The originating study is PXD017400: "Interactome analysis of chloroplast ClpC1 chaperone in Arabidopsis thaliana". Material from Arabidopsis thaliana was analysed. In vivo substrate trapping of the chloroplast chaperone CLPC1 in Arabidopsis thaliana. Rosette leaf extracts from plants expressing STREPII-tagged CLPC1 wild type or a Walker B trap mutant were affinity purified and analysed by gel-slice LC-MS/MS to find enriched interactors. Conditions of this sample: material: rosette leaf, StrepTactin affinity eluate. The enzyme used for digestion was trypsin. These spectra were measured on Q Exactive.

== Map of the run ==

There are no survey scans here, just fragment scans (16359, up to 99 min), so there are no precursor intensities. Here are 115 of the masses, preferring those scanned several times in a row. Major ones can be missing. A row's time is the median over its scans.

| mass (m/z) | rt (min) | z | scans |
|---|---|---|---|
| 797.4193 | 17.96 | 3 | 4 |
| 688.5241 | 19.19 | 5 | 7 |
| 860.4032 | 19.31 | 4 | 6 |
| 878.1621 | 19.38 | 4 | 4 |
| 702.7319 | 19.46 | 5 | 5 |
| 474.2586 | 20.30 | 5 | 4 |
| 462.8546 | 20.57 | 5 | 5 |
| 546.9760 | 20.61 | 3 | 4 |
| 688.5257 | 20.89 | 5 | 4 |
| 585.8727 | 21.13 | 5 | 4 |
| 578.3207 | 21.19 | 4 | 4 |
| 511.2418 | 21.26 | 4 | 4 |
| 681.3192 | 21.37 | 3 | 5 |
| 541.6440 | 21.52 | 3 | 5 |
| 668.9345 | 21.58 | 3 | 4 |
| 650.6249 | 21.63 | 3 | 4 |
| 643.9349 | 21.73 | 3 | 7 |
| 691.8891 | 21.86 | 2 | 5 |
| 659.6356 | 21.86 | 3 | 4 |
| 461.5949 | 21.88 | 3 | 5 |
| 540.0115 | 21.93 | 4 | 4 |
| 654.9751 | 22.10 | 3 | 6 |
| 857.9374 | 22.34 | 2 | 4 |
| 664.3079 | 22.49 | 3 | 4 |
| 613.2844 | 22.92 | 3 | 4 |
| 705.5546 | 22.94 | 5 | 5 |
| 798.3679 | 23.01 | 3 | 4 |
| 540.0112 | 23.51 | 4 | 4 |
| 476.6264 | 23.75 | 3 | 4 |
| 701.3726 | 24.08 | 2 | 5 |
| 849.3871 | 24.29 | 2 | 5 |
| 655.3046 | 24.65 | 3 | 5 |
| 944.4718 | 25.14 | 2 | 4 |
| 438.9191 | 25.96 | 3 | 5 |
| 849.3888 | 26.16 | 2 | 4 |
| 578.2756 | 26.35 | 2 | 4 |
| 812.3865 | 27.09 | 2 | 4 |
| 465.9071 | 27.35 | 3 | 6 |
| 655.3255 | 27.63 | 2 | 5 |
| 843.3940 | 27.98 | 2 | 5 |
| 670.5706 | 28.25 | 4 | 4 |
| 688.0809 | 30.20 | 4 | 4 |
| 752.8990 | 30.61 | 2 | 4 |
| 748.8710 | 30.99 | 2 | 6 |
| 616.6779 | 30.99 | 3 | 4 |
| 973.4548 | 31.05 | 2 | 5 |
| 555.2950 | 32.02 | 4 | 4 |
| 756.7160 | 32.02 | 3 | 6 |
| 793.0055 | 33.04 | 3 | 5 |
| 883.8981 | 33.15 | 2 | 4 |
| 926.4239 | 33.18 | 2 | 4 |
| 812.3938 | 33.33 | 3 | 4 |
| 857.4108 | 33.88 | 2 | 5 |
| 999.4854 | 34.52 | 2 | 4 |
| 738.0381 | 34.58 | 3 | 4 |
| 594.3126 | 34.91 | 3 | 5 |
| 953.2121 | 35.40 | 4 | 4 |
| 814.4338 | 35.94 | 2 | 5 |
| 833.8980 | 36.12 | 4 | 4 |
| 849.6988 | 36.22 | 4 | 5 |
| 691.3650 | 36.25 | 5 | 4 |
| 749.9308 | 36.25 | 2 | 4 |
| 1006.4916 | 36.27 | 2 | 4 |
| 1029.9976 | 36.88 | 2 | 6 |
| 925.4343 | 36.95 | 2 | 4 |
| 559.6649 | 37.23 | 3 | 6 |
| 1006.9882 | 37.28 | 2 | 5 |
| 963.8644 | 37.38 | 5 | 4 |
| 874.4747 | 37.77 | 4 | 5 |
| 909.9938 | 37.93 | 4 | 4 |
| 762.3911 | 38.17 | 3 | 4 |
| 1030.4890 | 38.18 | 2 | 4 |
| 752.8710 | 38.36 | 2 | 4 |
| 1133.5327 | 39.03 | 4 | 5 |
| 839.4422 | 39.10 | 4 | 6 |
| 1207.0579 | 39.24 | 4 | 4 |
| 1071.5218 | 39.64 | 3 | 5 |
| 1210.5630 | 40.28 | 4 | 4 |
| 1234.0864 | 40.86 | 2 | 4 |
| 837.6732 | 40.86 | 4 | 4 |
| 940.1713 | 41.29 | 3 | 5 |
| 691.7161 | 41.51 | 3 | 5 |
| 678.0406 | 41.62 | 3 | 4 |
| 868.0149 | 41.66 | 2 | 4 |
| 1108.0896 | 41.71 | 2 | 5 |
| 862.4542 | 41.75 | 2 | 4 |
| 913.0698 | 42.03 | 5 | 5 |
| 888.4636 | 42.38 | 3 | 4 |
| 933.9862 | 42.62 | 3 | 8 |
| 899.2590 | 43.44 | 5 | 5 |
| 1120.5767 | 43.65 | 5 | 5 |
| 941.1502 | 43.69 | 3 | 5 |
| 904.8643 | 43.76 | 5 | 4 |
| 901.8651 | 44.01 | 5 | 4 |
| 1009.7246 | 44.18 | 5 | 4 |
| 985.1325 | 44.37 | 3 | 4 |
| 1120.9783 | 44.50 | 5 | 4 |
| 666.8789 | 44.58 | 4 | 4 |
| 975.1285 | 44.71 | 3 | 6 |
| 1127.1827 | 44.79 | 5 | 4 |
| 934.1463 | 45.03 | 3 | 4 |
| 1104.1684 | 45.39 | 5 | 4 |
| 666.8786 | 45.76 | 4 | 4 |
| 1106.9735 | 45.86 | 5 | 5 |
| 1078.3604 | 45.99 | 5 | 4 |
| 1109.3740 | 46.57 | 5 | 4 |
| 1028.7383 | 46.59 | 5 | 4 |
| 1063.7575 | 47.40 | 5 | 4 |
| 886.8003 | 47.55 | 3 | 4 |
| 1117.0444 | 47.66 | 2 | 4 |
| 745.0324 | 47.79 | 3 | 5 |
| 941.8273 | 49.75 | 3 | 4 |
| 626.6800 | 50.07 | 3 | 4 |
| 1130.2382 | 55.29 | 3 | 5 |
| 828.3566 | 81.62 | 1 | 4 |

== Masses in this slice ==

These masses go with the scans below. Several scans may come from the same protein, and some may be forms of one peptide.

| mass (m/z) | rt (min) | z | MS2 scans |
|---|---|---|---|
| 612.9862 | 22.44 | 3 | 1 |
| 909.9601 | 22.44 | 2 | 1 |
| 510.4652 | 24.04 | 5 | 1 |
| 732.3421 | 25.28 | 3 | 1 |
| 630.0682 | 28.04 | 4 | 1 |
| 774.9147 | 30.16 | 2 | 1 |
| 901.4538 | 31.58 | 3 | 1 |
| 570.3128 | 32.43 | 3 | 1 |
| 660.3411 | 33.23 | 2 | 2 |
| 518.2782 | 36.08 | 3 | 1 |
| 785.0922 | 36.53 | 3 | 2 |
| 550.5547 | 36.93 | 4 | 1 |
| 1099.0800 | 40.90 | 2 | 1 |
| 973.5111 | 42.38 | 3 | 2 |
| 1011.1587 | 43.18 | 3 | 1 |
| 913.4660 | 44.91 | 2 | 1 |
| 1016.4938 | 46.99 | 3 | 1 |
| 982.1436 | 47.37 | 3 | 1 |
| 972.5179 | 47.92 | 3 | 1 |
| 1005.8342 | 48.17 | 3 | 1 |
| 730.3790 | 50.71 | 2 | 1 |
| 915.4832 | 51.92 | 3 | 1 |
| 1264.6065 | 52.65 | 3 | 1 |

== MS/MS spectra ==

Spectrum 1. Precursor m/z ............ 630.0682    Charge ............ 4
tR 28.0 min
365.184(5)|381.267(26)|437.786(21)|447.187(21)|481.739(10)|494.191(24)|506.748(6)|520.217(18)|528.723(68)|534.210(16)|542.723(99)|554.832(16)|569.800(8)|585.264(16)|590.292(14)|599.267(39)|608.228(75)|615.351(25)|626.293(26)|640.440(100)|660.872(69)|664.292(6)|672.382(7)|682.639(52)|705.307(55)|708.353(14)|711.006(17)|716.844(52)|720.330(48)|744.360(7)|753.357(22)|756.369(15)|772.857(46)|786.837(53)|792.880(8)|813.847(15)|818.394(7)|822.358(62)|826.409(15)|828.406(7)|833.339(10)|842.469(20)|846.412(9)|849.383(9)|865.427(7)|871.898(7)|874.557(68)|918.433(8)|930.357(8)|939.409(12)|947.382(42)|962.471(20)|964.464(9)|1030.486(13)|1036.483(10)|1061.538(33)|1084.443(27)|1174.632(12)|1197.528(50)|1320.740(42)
Marked peaks: 437.79 is y8^2, 447.19 is int. PDYA, 494.19 is b4, 534.21 is b10-NH3^2, 542.72 is b10^2, 554.83 is y10^2, 599.27 is b11^2, 608.23 is b5, 640.44 is y6, 660.87 is y12^2, 682.64 is b19^3, 705.31 is b13^2, 720.33 is b20^3, 753.36 is b21^3, 786.84 is b14^2, 813.85 is b15-NH3^2, 822.36 is b15^2, 833.34 is b7, 874.56 is y8, 930.36 is b9-NH3, 939.41 is b17^2, 947.38 is b9, 1084.44 is b10, 1197.53 is b11, 1320.74 is y12
Suggested sequence: C[Carbamidomethyl]VHN[Ammonia-loss]NPQGGHLPDYAPHPAIVLK (55%); C[Carbamidomethyl]VHNN[Ammonia-loss]PQGGHLPDYAPHPAIVLK (20%); anything else (25%)
The doubt is over which residue is modified.
Protein: Bifunctional nuclease 1 (BBD1, Q9FWS6), if the peptide is right

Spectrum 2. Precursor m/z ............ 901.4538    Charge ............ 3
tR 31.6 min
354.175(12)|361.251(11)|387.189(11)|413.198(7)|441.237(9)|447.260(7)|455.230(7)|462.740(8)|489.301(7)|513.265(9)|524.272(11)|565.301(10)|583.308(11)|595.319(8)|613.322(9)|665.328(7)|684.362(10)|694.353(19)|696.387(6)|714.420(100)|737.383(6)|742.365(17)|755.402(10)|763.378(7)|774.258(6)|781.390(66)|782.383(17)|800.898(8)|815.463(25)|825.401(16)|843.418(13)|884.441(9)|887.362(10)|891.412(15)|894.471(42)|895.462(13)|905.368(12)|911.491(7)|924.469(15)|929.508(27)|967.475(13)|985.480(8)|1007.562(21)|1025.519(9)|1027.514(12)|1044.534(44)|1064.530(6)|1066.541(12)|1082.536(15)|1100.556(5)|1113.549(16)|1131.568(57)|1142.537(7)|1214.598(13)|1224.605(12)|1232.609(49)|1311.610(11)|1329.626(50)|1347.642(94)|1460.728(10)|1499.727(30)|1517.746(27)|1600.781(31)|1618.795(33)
Marked peaks: 354.18 is int. PQQ, 361.25 is y3, 387.19 is int. TGID, 441.24 is int. PETL, 489.30 is y4, 565.30 is b6-H2O, 583.31 is b6, 613.32 is int. PETLTA, 665.33 is y12-H2O^2, 684.36 is b7, 714.42 is y6, 737.38 is b8-H2O, 755.40 is b8, 800.90 is y15-H2O^2, 815.46 is y7, 884.44 is b9, 895.46 is parent-H2O^3, 911.49 is y8-H2O, 929.51 is y8, 967.48 is b10-H2O, 985.48 is b10, 1027.51 is y9-NH3, 1044.53 is y9, 1066.54 is b11-H2O, 1113.55 is y10-H2O, 1131.57 is y10, 1214.60 is y11-H2O, 1224.61 is b13-H2O, 1232.61 is y11, 1329.63 is y12-H2O, 1347.64 is y12, 1460.73 is y13, 1499.73 is y14-H2O, 1517.75 is y14, 1600.78 is y15-H2O, 1618.80 is y15
Suggested sequence: AAPETLTAETVTGIDTSDNTPQQTIK (99%)
Protein: Small ribosomal subunit protein cS23z (At1g68590, Q9SX22)

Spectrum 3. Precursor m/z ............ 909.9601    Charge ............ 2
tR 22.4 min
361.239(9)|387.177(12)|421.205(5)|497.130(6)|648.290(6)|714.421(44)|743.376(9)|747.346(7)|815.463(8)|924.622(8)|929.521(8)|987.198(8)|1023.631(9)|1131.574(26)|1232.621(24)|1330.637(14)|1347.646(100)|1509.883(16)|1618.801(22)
Relative to scan 2, the neutral mass is about 883.43 Da lighter. Shared peaks include that scan's y6, y7, y8, y10, y11, y12 and y15.
Marked peaks: 714.42 is y6, 815.46 is y7, 929.52 is y8, 1131.57 is y10, 1232.62 is y11, 1330.64 is b13, 1347.65 is y12, 1618.80 is y15
Suggested sequence: TVTGIDTSDNTPQQTIK (99%)
Protein: Small ribosomal subunit protein cS23z (At1g68590, Q9SX22)

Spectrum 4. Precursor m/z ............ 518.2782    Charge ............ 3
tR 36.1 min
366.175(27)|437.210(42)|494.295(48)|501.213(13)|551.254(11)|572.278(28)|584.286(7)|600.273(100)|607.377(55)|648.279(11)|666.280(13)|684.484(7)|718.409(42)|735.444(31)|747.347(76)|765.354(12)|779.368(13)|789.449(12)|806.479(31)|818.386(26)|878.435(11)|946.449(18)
Marked peaks: 366.18 is b3, 437.21 is b4, 494.30 is y4, 572.28 is a5, 600.27 is b5, 607.38 is y5, 718.41 is y6-NH3, 735.44 is y6, 747.35 is b6, 789.45 is y7-NH3, 806.48 is y7, 818.39 is b7, 946.45 is b8
Suggested sequence: VHEAYFAQLFLSK (99%)
Protein: Bifunctional nuclease 1 (BBD1, Q9FWS6)

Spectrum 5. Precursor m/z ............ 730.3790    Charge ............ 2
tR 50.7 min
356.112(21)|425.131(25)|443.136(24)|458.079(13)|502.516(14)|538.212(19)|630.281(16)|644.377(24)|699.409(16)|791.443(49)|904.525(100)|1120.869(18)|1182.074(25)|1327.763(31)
Marked peaks: 356.11 is b3, 425.13 is b4-H2O, 443.14 is b4, 538.21 is b5-H2O, 644.38 is y5, 791.44 is y6, 904.53 is y7
Suggested sequence: [Gln->pyro-Glu]-QEDSIIFNLLER (90%)
Protein: Chorismate mutase 3, chloroplastic (CM3, Q9C544)

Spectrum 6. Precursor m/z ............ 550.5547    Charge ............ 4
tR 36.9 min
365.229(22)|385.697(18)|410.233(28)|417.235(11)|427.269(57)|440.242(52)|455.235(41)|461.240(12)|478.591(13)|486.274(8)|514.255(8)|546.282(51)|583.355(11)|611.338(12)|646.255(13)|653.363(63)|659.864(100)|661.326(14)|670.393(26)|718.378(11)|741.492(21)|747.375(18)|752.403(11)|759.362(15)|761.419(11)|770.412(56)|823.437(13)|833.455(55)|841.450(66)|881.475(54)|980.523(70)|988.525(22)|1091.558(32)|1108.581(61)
Marked peaks: 417.24 is y7^2, 427.27 is b4, 440.24 is y11^3, 478.59 is y12^3, 486.27 is int. PIQF, 546.28 is y9-NH3^2, 583.36 is y5, 611.34 is y10^2, 653.36 is b6, 659.86 is y11^2, 670.39 is y6, 833.46 is y7, 881.48 is b8, 980.52 is y8, 1091.56 is y9-NH3, 1108.58 is y9
Suggested sequence: KLGQPELDPIQFYSHLVSK (99%)
Protein: ABC transporter I family member 6, chloroplastic (ABCI6, Q9CAF5)

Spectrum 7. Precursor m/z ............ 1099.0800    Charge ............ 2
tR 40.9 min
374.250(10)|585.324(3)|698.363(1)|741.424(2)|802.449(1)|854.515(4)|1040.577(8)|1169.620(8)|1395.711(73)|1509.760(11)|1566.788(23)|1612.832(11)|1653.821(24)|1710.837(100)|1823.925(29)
Marked peaks: 374.25 is b3, 585.32 is y5, 698.36 is y12^2, 741.42 is y6, 802.45 is b8, 854.52 is y7, 1040.58 is y9, 1169.62 is y10, 1395.71 is y12, 1509.76 is y13, 1566.79 is y14, 1612.83 is b15, 1653.82 is y15, 1710.84 is y16, 1823.93 is y17
Suggested sequence: FILIGSGNPEEGELRPQLLD (99%)
Protein: Magnesium-chelatase subunit ChlI-1, chloroplastic (CHLI1, P16127) (or a close relative)

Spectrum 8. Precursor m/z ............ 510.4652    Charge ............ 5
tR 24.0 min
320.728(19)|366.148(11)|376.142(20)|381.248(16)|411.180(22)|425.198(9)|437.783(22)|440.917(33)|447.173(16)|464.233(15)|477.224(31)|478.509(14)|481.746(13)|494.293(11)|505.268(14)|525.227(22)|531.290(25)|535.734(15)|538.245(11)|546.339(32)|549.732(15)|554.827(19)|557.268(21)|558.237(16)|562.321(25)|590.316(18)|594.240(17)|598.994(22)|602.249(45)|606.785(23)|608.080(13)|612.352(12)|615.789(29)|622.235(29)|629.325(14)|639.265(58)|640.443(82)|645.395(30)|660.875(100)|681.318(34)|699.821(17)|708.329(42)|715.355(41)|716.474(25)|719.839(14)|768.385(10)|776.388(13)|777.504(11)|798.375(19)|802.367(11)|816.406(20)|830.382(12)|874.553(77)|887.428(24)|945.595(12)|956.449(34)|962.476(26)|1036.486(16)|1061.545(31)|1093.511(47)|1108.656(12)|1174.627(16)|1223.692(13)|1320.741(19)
Marked peaks: 320.73 is y6^2, 411.18 is b3, 437.78 is y8^2, 440.92 is y12^3, 477.22 is int. PQGGH, 525.23 is b4, 549.73 is b10-NH3^2, 554.83 is y10^2, 558.24 is b10^2, 562.32 is y16^3, 612.35 is y11^2, 622.24 is b5-NH3, 639.27 is b5, 640.44 is y6, 660.88 is y12^2, 777.50 is y7, 802.37 is b14^2, 874.55 is y8, 945.60 is y9, 1108.66 is y10, 1223.69 is y11, 1320.74 is y12
Suggested sequence: C[Propionamide]VHNNPQGGHLPDYAPHPAIVLK (70%); anything else (30%)
Protein: Bifunctional nuclease 1 (BBD1, Q9FWS6), if the peptide is right

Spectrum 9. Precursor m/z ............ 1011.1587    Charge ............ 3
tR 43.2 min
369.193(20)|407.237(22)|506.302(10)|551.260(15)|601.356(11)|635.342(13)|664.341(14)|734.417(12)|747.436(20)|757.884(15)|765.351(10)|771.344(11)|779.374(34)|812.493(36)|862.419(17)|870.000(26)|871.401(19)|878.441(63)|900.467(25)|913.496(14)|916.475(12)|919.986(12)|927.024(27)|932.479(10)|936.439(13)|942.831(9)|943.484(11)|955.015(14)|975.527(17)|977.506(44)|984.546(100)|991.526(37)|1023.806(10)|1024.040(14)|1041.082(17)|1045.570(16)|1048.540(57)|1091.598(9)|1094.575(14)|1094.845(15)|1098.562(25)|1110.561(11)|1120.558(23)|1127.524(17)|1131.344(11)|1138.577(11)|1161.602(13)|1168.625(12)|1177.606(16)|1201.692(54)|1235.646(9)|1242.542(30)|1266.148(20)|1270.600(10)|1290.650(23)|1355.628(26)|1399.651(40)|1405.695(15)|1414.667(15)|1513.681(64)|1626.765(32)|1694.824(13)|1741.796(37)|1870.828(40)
Marked peaks: 369.19 is b3-H2O, 407.24 is y3, 506.30 is y4, 635.34 is y5, 734.42 is y6, 871.40 is b15^2, 900.47 is b7, 913.50 is y8-CH4SO, 977.51 is y8, 1048.54 is y9, 1161.60 is y10, 1270.60 is b11, 1290.65 is y11, 1399.65 is b12, 1405.70 is y12, 1513.68 is b13, 1626.77 is b14, 1741.80 is b15, 1870.83 is b16
Suggested sequence: VTWLEDRPSGEENLDELANEVEVLM[Oxidation]K (99%)
Protein: ATP-dependent protease La (LON) domain protein (LCP1, Q9FXH3)

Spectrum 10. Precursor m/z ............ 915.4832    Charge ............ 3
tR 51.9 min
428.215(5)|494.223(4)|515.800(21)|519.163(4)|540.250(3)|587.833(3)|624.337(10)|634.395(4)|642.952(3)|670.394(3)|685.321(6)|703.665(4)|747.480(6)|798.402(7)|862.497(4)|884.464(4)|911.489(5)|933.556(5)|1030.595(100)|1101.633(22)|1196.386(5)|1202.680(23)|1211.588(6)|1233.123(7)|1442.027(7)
Marked peaks: -
Suggested sequence: no reliable match

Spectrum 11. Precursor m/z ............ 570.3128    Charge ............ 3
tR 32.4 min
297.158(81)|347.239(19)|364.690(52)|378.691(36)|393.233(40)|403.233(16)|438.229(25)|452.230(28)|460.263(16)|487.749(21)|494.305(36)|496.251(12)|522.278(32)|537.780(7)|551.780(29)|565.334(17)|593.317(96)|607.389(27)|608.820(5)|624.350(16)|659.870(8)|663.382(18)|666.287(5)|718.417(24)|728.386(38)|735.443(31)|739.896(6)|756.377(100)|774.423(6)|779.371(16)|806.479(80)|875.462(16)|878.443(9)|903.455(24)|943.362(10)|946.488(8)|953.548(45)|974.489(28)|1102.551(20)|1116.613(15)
Relative to scan 4, the neutral mass is about 156.10 Da heavier. Shared peaks include scan 4's y4, y5, y6 and y7. Shifted by that mass: that scan's b3 to 522.28 (b4 here), b4 to 593.32 (b5 here), b5 to 756.38 (b6 here), b6 to 903.46 (b7 here), b7 to 974.49 (b8 here).
Marked peaks: 297.16 is b5^2, 378.69 is b6^2, 393.23 is b3, 452.23 is b7^2, 487.75 is b8^2, 494.31 is y4, 522.28 is b4, 551.78 is b9^2, 593.32 is b5, 607.39 is y5, 718.42 is y6-NH3, 728.39 is a6, 735.44 is y6, 756.38 is b6, 806.48 is y7, 875.46 is a7, 903.46 is b7, 946.49 is a8, 953.55 is y8, 974.49 is b8, 1102.55 is b9, 1116.61 is y9
Suggested sequence: RVHEAYFAQLFLSK (99%)
Protein: Bifunctional nuclease 1 (BBD1, Q9FWS6)

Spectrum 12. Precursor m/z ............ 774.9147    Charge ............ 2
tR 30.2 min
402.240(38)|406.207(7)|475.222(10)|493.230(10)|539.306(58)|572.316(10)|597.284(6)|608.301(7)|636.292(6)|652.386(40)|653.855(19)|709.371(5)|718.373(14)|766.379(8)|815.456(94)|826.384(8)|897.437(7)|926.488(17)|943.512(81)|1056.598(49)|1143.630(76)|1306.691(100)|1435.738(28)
Marked peaks: 475.22 is b4-H2O, 493.23 is b4, 539.31 is y5, 572.32 is y10^2, 652.39 is y6, 653.86 is y11^2, 709.37 is y12-H2O^2, 718.37 is y12^2, 815.46 is y7, 897.44 is b7, 926.49 is y8-NH3, 943.51 is y8, 1056.60 is y9, 1143.63 is y10, 1306.69 is y11, 1435.74 is y12
Suggested sequence: IEYSLQYIHGIGR (99%)
Protein: Small ribosomal subunit protein uS13c (RPS13, P42732)

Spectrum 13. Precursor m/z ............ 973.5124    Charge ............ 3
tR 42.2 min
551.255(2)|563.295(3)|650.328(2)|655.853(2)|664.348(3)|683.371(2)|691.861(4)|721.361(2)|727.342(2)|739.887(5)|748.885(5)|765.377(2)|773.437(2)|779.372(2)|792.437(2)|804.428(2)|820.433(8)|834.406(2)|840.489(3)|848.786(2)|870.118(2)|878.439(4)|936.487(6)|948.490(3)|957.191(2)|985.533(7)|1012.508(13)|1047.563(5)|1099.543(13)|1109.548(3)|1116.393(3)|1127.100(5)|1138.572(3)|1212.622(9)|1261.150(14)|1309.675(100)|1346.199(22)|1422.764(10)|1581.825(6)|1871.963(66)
Marked peaks: 563.30 is int. PGHGTI, 683.37 is b7, 739.89 is b15-H2O^2, 748.89 is b15^2, 936.49 is y16^2, 948.49 is b9, 1012.51 is y7, 1047.56 is b10, 1099.54 is y8, 1212.62 is y9, 1261.15 is y22^2, 1309.68 is y10, 1346.20 is y24^2, 1422.76 is y11, 1871.96 is y16
Suggested sequence: NIGLGLDQHVPGHGTIPLSPYFFWPR (90%)
Protein: Small ribosomal subunit protein cS23z (At1g68590, Q9SX22)

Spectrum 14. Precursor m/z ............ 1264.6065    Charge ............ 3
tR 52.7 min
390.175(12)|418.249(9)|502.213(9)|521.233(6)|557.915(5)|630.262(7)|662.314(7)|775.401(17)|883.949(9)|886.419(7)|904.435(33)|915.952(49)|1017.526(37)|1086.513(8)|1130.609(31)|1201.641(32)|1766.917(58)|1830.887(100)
Marked peaks: 390.18 is b3, 418.25 is y4, 630.26 is int. PM[Oxidation]EQQ, 662.31 is y6, 775.40 is y7, 883.95 is y16-CH4SO^2, 886.42 is y8-H2O, 904.44 is y8, 915.95 is y16^2, 1017.53 is y9, 1130.61 is y10, 1201.64 is y11, 1830.89 is y16
Suggested sequence: NQFPTPFSFFVGSTFEGAPM[Oxidation]EQQALLELEDTAAR (90%)
Protein: ATP-dependent protease La (LON) domain protein (LCP1, Q9FXH3)

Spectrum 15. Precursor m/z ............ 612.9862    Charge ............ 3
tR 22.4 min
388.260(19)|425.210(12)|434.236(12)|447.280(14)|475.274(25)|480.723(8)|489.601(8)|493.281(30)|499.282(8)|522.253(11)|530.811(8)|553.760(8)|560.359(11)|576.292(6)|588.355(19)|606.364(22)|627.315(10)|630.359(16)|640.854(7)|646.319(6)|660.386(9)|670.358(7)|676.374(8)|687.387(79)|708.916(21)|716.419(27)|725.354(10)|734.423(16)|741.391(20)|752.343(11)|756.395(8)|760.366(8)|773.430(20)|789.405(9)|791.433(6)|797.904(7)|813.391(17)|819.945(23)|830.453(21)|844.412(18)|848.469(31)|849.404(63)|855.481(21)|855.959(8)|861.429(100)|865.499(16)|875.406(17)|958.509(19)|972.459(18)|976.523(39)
Marked peaks: 388.26 is y4, 475.27 is b4-H2O, 493.28 is b4, 499.28 is y5-NH3, 588.36 is b5-H2O, 606.36 is b5, 630.36 is y6, 670.36 is y7-NH3, 687.39 is y7, 716.42 is b6-H2O, 725.35 is b13^2, 734.42 is b6, 773.43 is b7-H2O, 789.41 is y15-NH3^2, 791.43 is b7, 797.90 is y15^2, 830.45 is b8-H2O, 844.41 is y8-NH3, 848.47 is b8, 861.43 is y8, 958.51 is b9-H2O, 972.46 is y9-NH3, 976.52 is b9
Suggested sequence: EILHIQGGQC[Propionamide]GNQIGAK (90%)
Protein: Tubulin beta-4 chain (TUBB4, P24636) (or a close relative)

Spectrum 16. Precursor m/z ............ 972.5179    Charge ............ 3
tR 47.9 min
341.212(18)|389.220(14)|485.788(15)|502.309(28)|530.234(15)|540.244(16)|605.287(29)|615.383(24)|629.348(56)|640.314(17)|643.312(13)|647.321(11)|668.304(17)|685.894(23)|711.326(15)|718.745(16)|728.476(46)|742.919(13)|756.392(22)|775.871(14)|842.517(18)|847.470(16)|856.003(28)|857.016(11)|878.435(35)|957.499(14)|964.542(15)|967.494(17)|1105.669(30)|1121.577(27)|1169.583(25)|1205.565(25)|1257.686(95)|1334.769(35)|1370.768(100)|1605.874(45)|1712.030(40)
Marked peaks: 389.22 is b3, 485.79 is b8^2, 502.31 is b4, 530.23 is int. WQQS, 615.38 is b5, 629.35 is b11^2, 685.89 is b12^2, 728.48 is b6, 842.52 is b7, 847.47 is b15-NH3^2, 856.00 is b15^2, 1205.57 is y11, 1257.69 is b11, 1370.77 is b12
Suggested sequence: KM[Oxidation]IILLNQATDIINLWQQSGGNLTSQ (90%)
Protein: Small ribosomal subunit protein cS23z (At1g68590, Q9SX22)

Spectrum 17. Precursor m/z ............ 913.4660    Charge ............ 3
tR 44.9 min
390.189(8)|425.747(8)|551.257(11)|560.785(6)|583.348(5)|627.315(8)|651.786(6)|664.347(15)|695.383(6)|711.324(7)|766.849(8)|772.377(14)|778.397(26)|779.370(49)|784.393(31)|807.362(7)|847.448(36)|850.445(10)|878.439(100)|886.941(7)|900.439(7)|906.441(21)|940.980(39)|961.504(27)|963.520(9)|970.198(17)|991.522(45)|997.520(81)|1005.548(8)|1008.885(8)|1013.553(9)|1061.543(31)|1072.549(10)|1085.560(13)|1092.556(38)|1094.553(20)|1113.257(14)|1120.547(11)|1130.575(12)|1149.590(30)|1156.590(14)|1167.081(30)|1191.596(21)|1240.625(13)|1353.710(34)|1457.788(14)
Marked peaks: -
Suggested sequence: not identified

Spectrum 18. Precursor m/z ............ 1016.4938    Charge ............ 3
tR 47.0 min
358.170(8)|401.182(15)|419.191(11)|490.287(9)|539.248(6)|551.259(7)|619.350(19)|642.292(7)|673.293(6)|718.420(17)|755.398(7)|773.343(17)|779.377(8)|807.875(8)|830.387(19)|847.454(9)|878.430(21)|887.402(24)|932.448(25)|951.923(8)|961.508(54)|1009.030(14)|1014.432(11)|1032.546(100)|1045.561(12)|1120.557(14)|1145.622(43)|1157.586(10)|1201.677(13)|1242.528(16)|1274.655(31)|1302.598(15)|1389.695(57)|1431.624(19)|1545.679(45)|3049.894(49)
Marked peaks: 401.18 is b3-H2O, 419.19 is b3, 619.35 is y5, 718.42 is y6, 773.34 is b13^2, 847.45 is y7, 887.40 is b15^2, 932.45 is b7, 951.92 is b16^2, 961.51 is y8, 1032.55 is y9, 1145.62 is y10, 1274.66 is y11, 1302.60 is b11, 1389.70 is y12, 1431.62 is b12, 1545.68 is b13
Suggested sequence: VTW[Dioxidation]LEDRPSGEENLDELANEVEVLMK (85%); anything else (15%)
Protein: ATP-dependent protease La (LON) domain protein (LCP1, Q9FXH3)

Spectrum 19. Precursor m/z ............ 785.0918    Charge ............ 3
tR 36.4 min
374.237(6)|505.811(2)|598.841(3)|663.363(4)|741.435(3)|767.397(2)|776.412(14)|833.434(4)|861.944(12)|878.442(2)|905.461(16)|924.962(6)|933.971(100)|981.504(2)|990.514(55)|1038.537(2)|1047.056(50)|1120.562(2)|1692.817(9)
Marked peaks: 505.81 is y8^2, 598.84 is y10^2, 663.36 is y11^2, 741.44 is y6, 776.41 is y13^2, 833.43 is y14^2, 861.94 is y15^2, 905.46 is y16^2, 924.96 is y17-H2O^2, 933.97 is y17^2, 981.50 is y18-H2O^2, 990.51 is y18^2, 1038.54 is y19-NH3^2, 1047.06 is y19^2
Suggested sequence: FILIGSGNPEEGELRPQLLDR (99%)
Protein: Magnesium-chelatase subunit ChlI-1, chloroplastic (CHLI1, P16127) (or a close relative)

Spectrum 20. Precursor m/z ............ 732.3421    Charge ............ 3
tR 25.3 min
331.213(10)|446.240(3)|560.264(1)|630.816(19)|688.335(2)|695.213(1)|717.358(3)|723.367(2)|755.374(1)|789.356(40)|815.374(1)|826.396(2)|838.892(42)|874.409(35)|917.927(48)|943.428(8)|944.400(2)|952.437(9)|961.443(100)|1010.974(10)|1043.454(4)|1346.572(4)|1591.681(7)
Marked peaks: 331.21 is y3, 446.24 is y4, 630.82 is y11^2, 688.34 is y12^2, 717.36 is y6, 789.36 is y14^2, 815.37 is y7-NH3, 838.89 is y15^2, 874.41 is y16^2, 917.93 is y17^2, 943.43 is y8-H2O, 944.40 is y8-NH3, 952.44 is y18-H2O^2, 961.44 is y8, 1010.97 is y19^2
Suggested sequence: SSVSSAVDSDSLVEDRDDVGR (99%)
Protein: ABC transporter I family member 6, chloroplastic (ABCI6, Q9CAF5)

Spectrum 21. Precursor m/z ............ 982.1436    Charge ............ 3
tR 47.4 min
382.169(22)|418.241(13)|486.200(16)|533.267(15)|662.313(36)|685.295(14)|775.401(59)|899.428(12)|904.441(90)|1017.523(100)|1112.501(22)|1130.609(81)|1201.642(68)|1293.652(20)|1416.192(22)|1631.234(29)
Relative to scan 14, this peptide measures about 847.39 Da lighter. Shared peaks include that scan's y4, y6, y7, y8, y9, y10 and y11.
Marked peaks: 418.24 is y4, 486.20 is int. PMEQ, 533.27 is y5, 662.31 is y6, 685.30 is int. PMEQQA, 775.40 is y7, 899.43 is y16-NH3^2, 904.44 is y8, 1017.52 is y9, 1112.50 is b11-H2O, 1130.61 is y10, 1201.64 is y11
Suggested sequence: SFFVGSTFEGAPMEQQALLELEDTAAR (90%)
Protein: ATP-dependent protease La (LON) domain protein (LCP1, Q9FXH3)

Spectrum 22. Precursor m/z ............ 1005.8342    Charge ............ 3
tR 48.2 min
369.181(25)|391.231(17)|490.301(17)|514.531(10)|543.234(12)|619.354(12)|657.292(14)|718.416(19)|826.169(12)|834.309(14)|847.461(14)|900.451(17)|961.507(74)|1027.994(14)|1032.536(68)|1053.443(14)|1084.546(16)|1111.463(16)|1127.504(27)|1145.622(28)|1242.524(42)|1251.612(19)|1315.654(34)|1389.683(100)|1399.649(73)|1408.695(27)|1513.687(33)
Against scan 9, the neutral mass is about 15.97 Da lighter. Recurring here: scan 9's b7, b12 and b13. Moved by the same mass: that scan's y5 to 619.35, y10 to 1145.62.
Marked peaks: 391.23 is y3, 490.30 is y4, 619.35 is y5, 718.42 is y6, 847.46 is y7, 900.45 is b7, 961.51 is y8, 1027.99 is b18^2, 1032.54 is y9, 1084.55 is b9, 1145.62 is y10, 1389.68 is y12, 1399.65 is b12, 1513.69 is b13
Suggested sequence: VTWLEDRPSGEENLDELANEVEVLMK (99%)
Protein: ATP-dependent protease La (LON) domain protein (LCP1, Q9FXH3)

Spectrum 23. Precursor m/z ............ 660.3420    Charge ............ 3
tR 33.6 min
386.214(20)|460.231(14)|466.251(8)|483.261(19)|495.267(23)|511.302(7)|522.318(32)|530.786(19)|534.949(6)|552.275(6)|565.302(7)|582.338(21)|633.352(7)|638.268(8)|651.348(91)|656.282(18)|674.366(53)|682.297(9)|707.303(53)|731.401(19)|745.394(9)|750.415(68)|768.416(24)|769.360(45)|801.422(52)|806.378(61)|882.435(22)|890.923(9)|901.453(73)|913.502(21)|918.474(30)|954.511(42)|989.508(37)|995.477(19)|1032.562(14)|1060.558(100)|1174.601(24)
Marked peaks: 386.21 is b7^2, 460.23 is y8^2, 495.27 is b9^2, 511.30 is b5, 530.79 is b10^2, 674.37 is b6, 707.30 is y6, 806.38 is y7, 901.45 is b8-NH3, 918.47 is b8, 1032.56 is a10, 1060.56 is b10
Suggested sequence: SARPVYPFAAIVGQDEMK (90%)
Protein: Magnesium-chelatase subunit ChlI-1, chloroplastic (CHLI1, P16127) (or a close relative)

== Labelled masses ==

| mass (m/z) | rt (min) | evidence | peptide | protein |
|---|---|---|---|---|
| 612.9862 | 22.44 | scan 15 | EILHIQGGQC[Propionamide]GNQIGAK | TUBB4 (or a close relative) |
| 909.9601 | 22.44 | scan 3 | TVTGIDTSDNTPQQTIK | At1g68590 |
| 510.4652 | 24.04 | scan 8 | C[Propionamide]VHNNPQGGHLPDYAPHPAIVLK (uncertain) | BBD1, if the peptide is right |
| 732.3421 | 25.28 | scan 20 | SSVSSAVDSDSLVEDRDDVGR | ABCI6 |
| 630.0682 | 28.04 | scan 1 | C[Carbamidomethyl]VHN[Ammonia-loss]NPQGGHLPDYAPHPAIVLK (uncertain) | BBD1, if the peptide is right |
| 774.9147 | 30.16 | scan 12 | IEYSLQYIHGIGR | RPS13 |
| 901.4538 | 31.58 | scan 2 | AAPETLTAETVTGIDTSDNTPQQTIK | At1g68590 |
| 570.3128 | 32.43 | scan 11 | RVHEAYFAQLFLSK | BBD1 |
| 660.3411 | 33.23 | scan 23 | SARPVYPFAAIVGQDEMK | CHLI1 (or a close relative) |
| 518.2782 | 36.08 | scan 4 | VHEAYFAQLFLSK | BBD1 |
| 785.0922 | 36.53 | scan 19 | FILIGSGNPEEGELRPQLLDR | CHLI1 (or a close relative) |
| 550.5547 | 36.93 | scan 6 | KLGQPELDPIQFYSHLVSK | ABCI6 |
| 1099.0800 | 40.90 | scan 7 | FILIGSGNPEEGELRPQLLD | CHLI1 (or a close relative) |
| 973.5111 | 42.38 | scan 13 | NIGLGLDQHVPGHGTIPLSPYFFWPR | At1g68590 |
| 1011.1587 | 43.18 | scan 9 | VTWLEDRPSGEENLDELANEVEVLM[Oxidation]K | LCP1 |
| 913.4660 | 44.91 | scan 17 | unknown | - |
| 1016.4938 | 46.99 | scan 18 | VTW[Dioxidation]LEDRPSGEENLDELANEVEVLMK | LCP1 |
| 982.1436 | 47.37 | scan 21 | SFFVGSTFEGAPMEQQALLELEDTAAR | LCP1 |
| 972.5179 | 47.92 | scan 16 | KM[Oxidation]IILLNQATDIINLWQQSGGNLTSQ | At1g68590 |
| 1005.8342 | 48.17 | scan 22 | VTWLEDRPSGEENLDELANEVEVLMK | LCP1 |
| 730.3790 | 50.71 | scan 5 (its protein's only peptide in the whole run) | [Gln->pyro-Glu]-QEDSIIFNLLER | CM3 (rests on one peptide) |
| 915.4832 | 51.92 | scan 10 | unknown | - |
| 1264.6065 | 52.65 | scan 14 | NQFPTPFSFFVGSTFEGAPM[Oxidation]EQQALLELEDTAAR | LCP1 |

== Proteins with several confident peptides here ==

- Scans 2, 3, 13 and 16: 4 peptides of Small ribosomal subunit protein cS23z (At1g68590, Q9SX22). These scans cover residues 50-75, 95-120 and 141-166 of its 166 residues.
- Scans 4 and 11: 2 peptides of Bifunctional nuclease 1 (BBD1, Q9FWS6). These scans cover residues 197-210 of its 325 residues. Scans 1 and 8 may belong here too.
- Scans 6 and 20: 2 peptides of ABC transporter I family member 6, chloroplastic (ABCI6, Q9CAF5). These scans cover residues 68-88 and 201-219 of its 338 residues.
- Scans 7, 19 and 23: 3 peptides of Magnesium-chelatase subunit ChlI-1, chloroplastic (CHLI1, P16127). These scans cover residues 83-100 and 262-282 of its 424 residues. Each could also come from a close relative.
- Scans 9, 14, 18, 21 and 22: 3 peptides of ATP-dependent protease La (LON) domain protein (LCP1, Q9FXH3). These scans cover residues 168-193 and 216-249 of its 278 residues.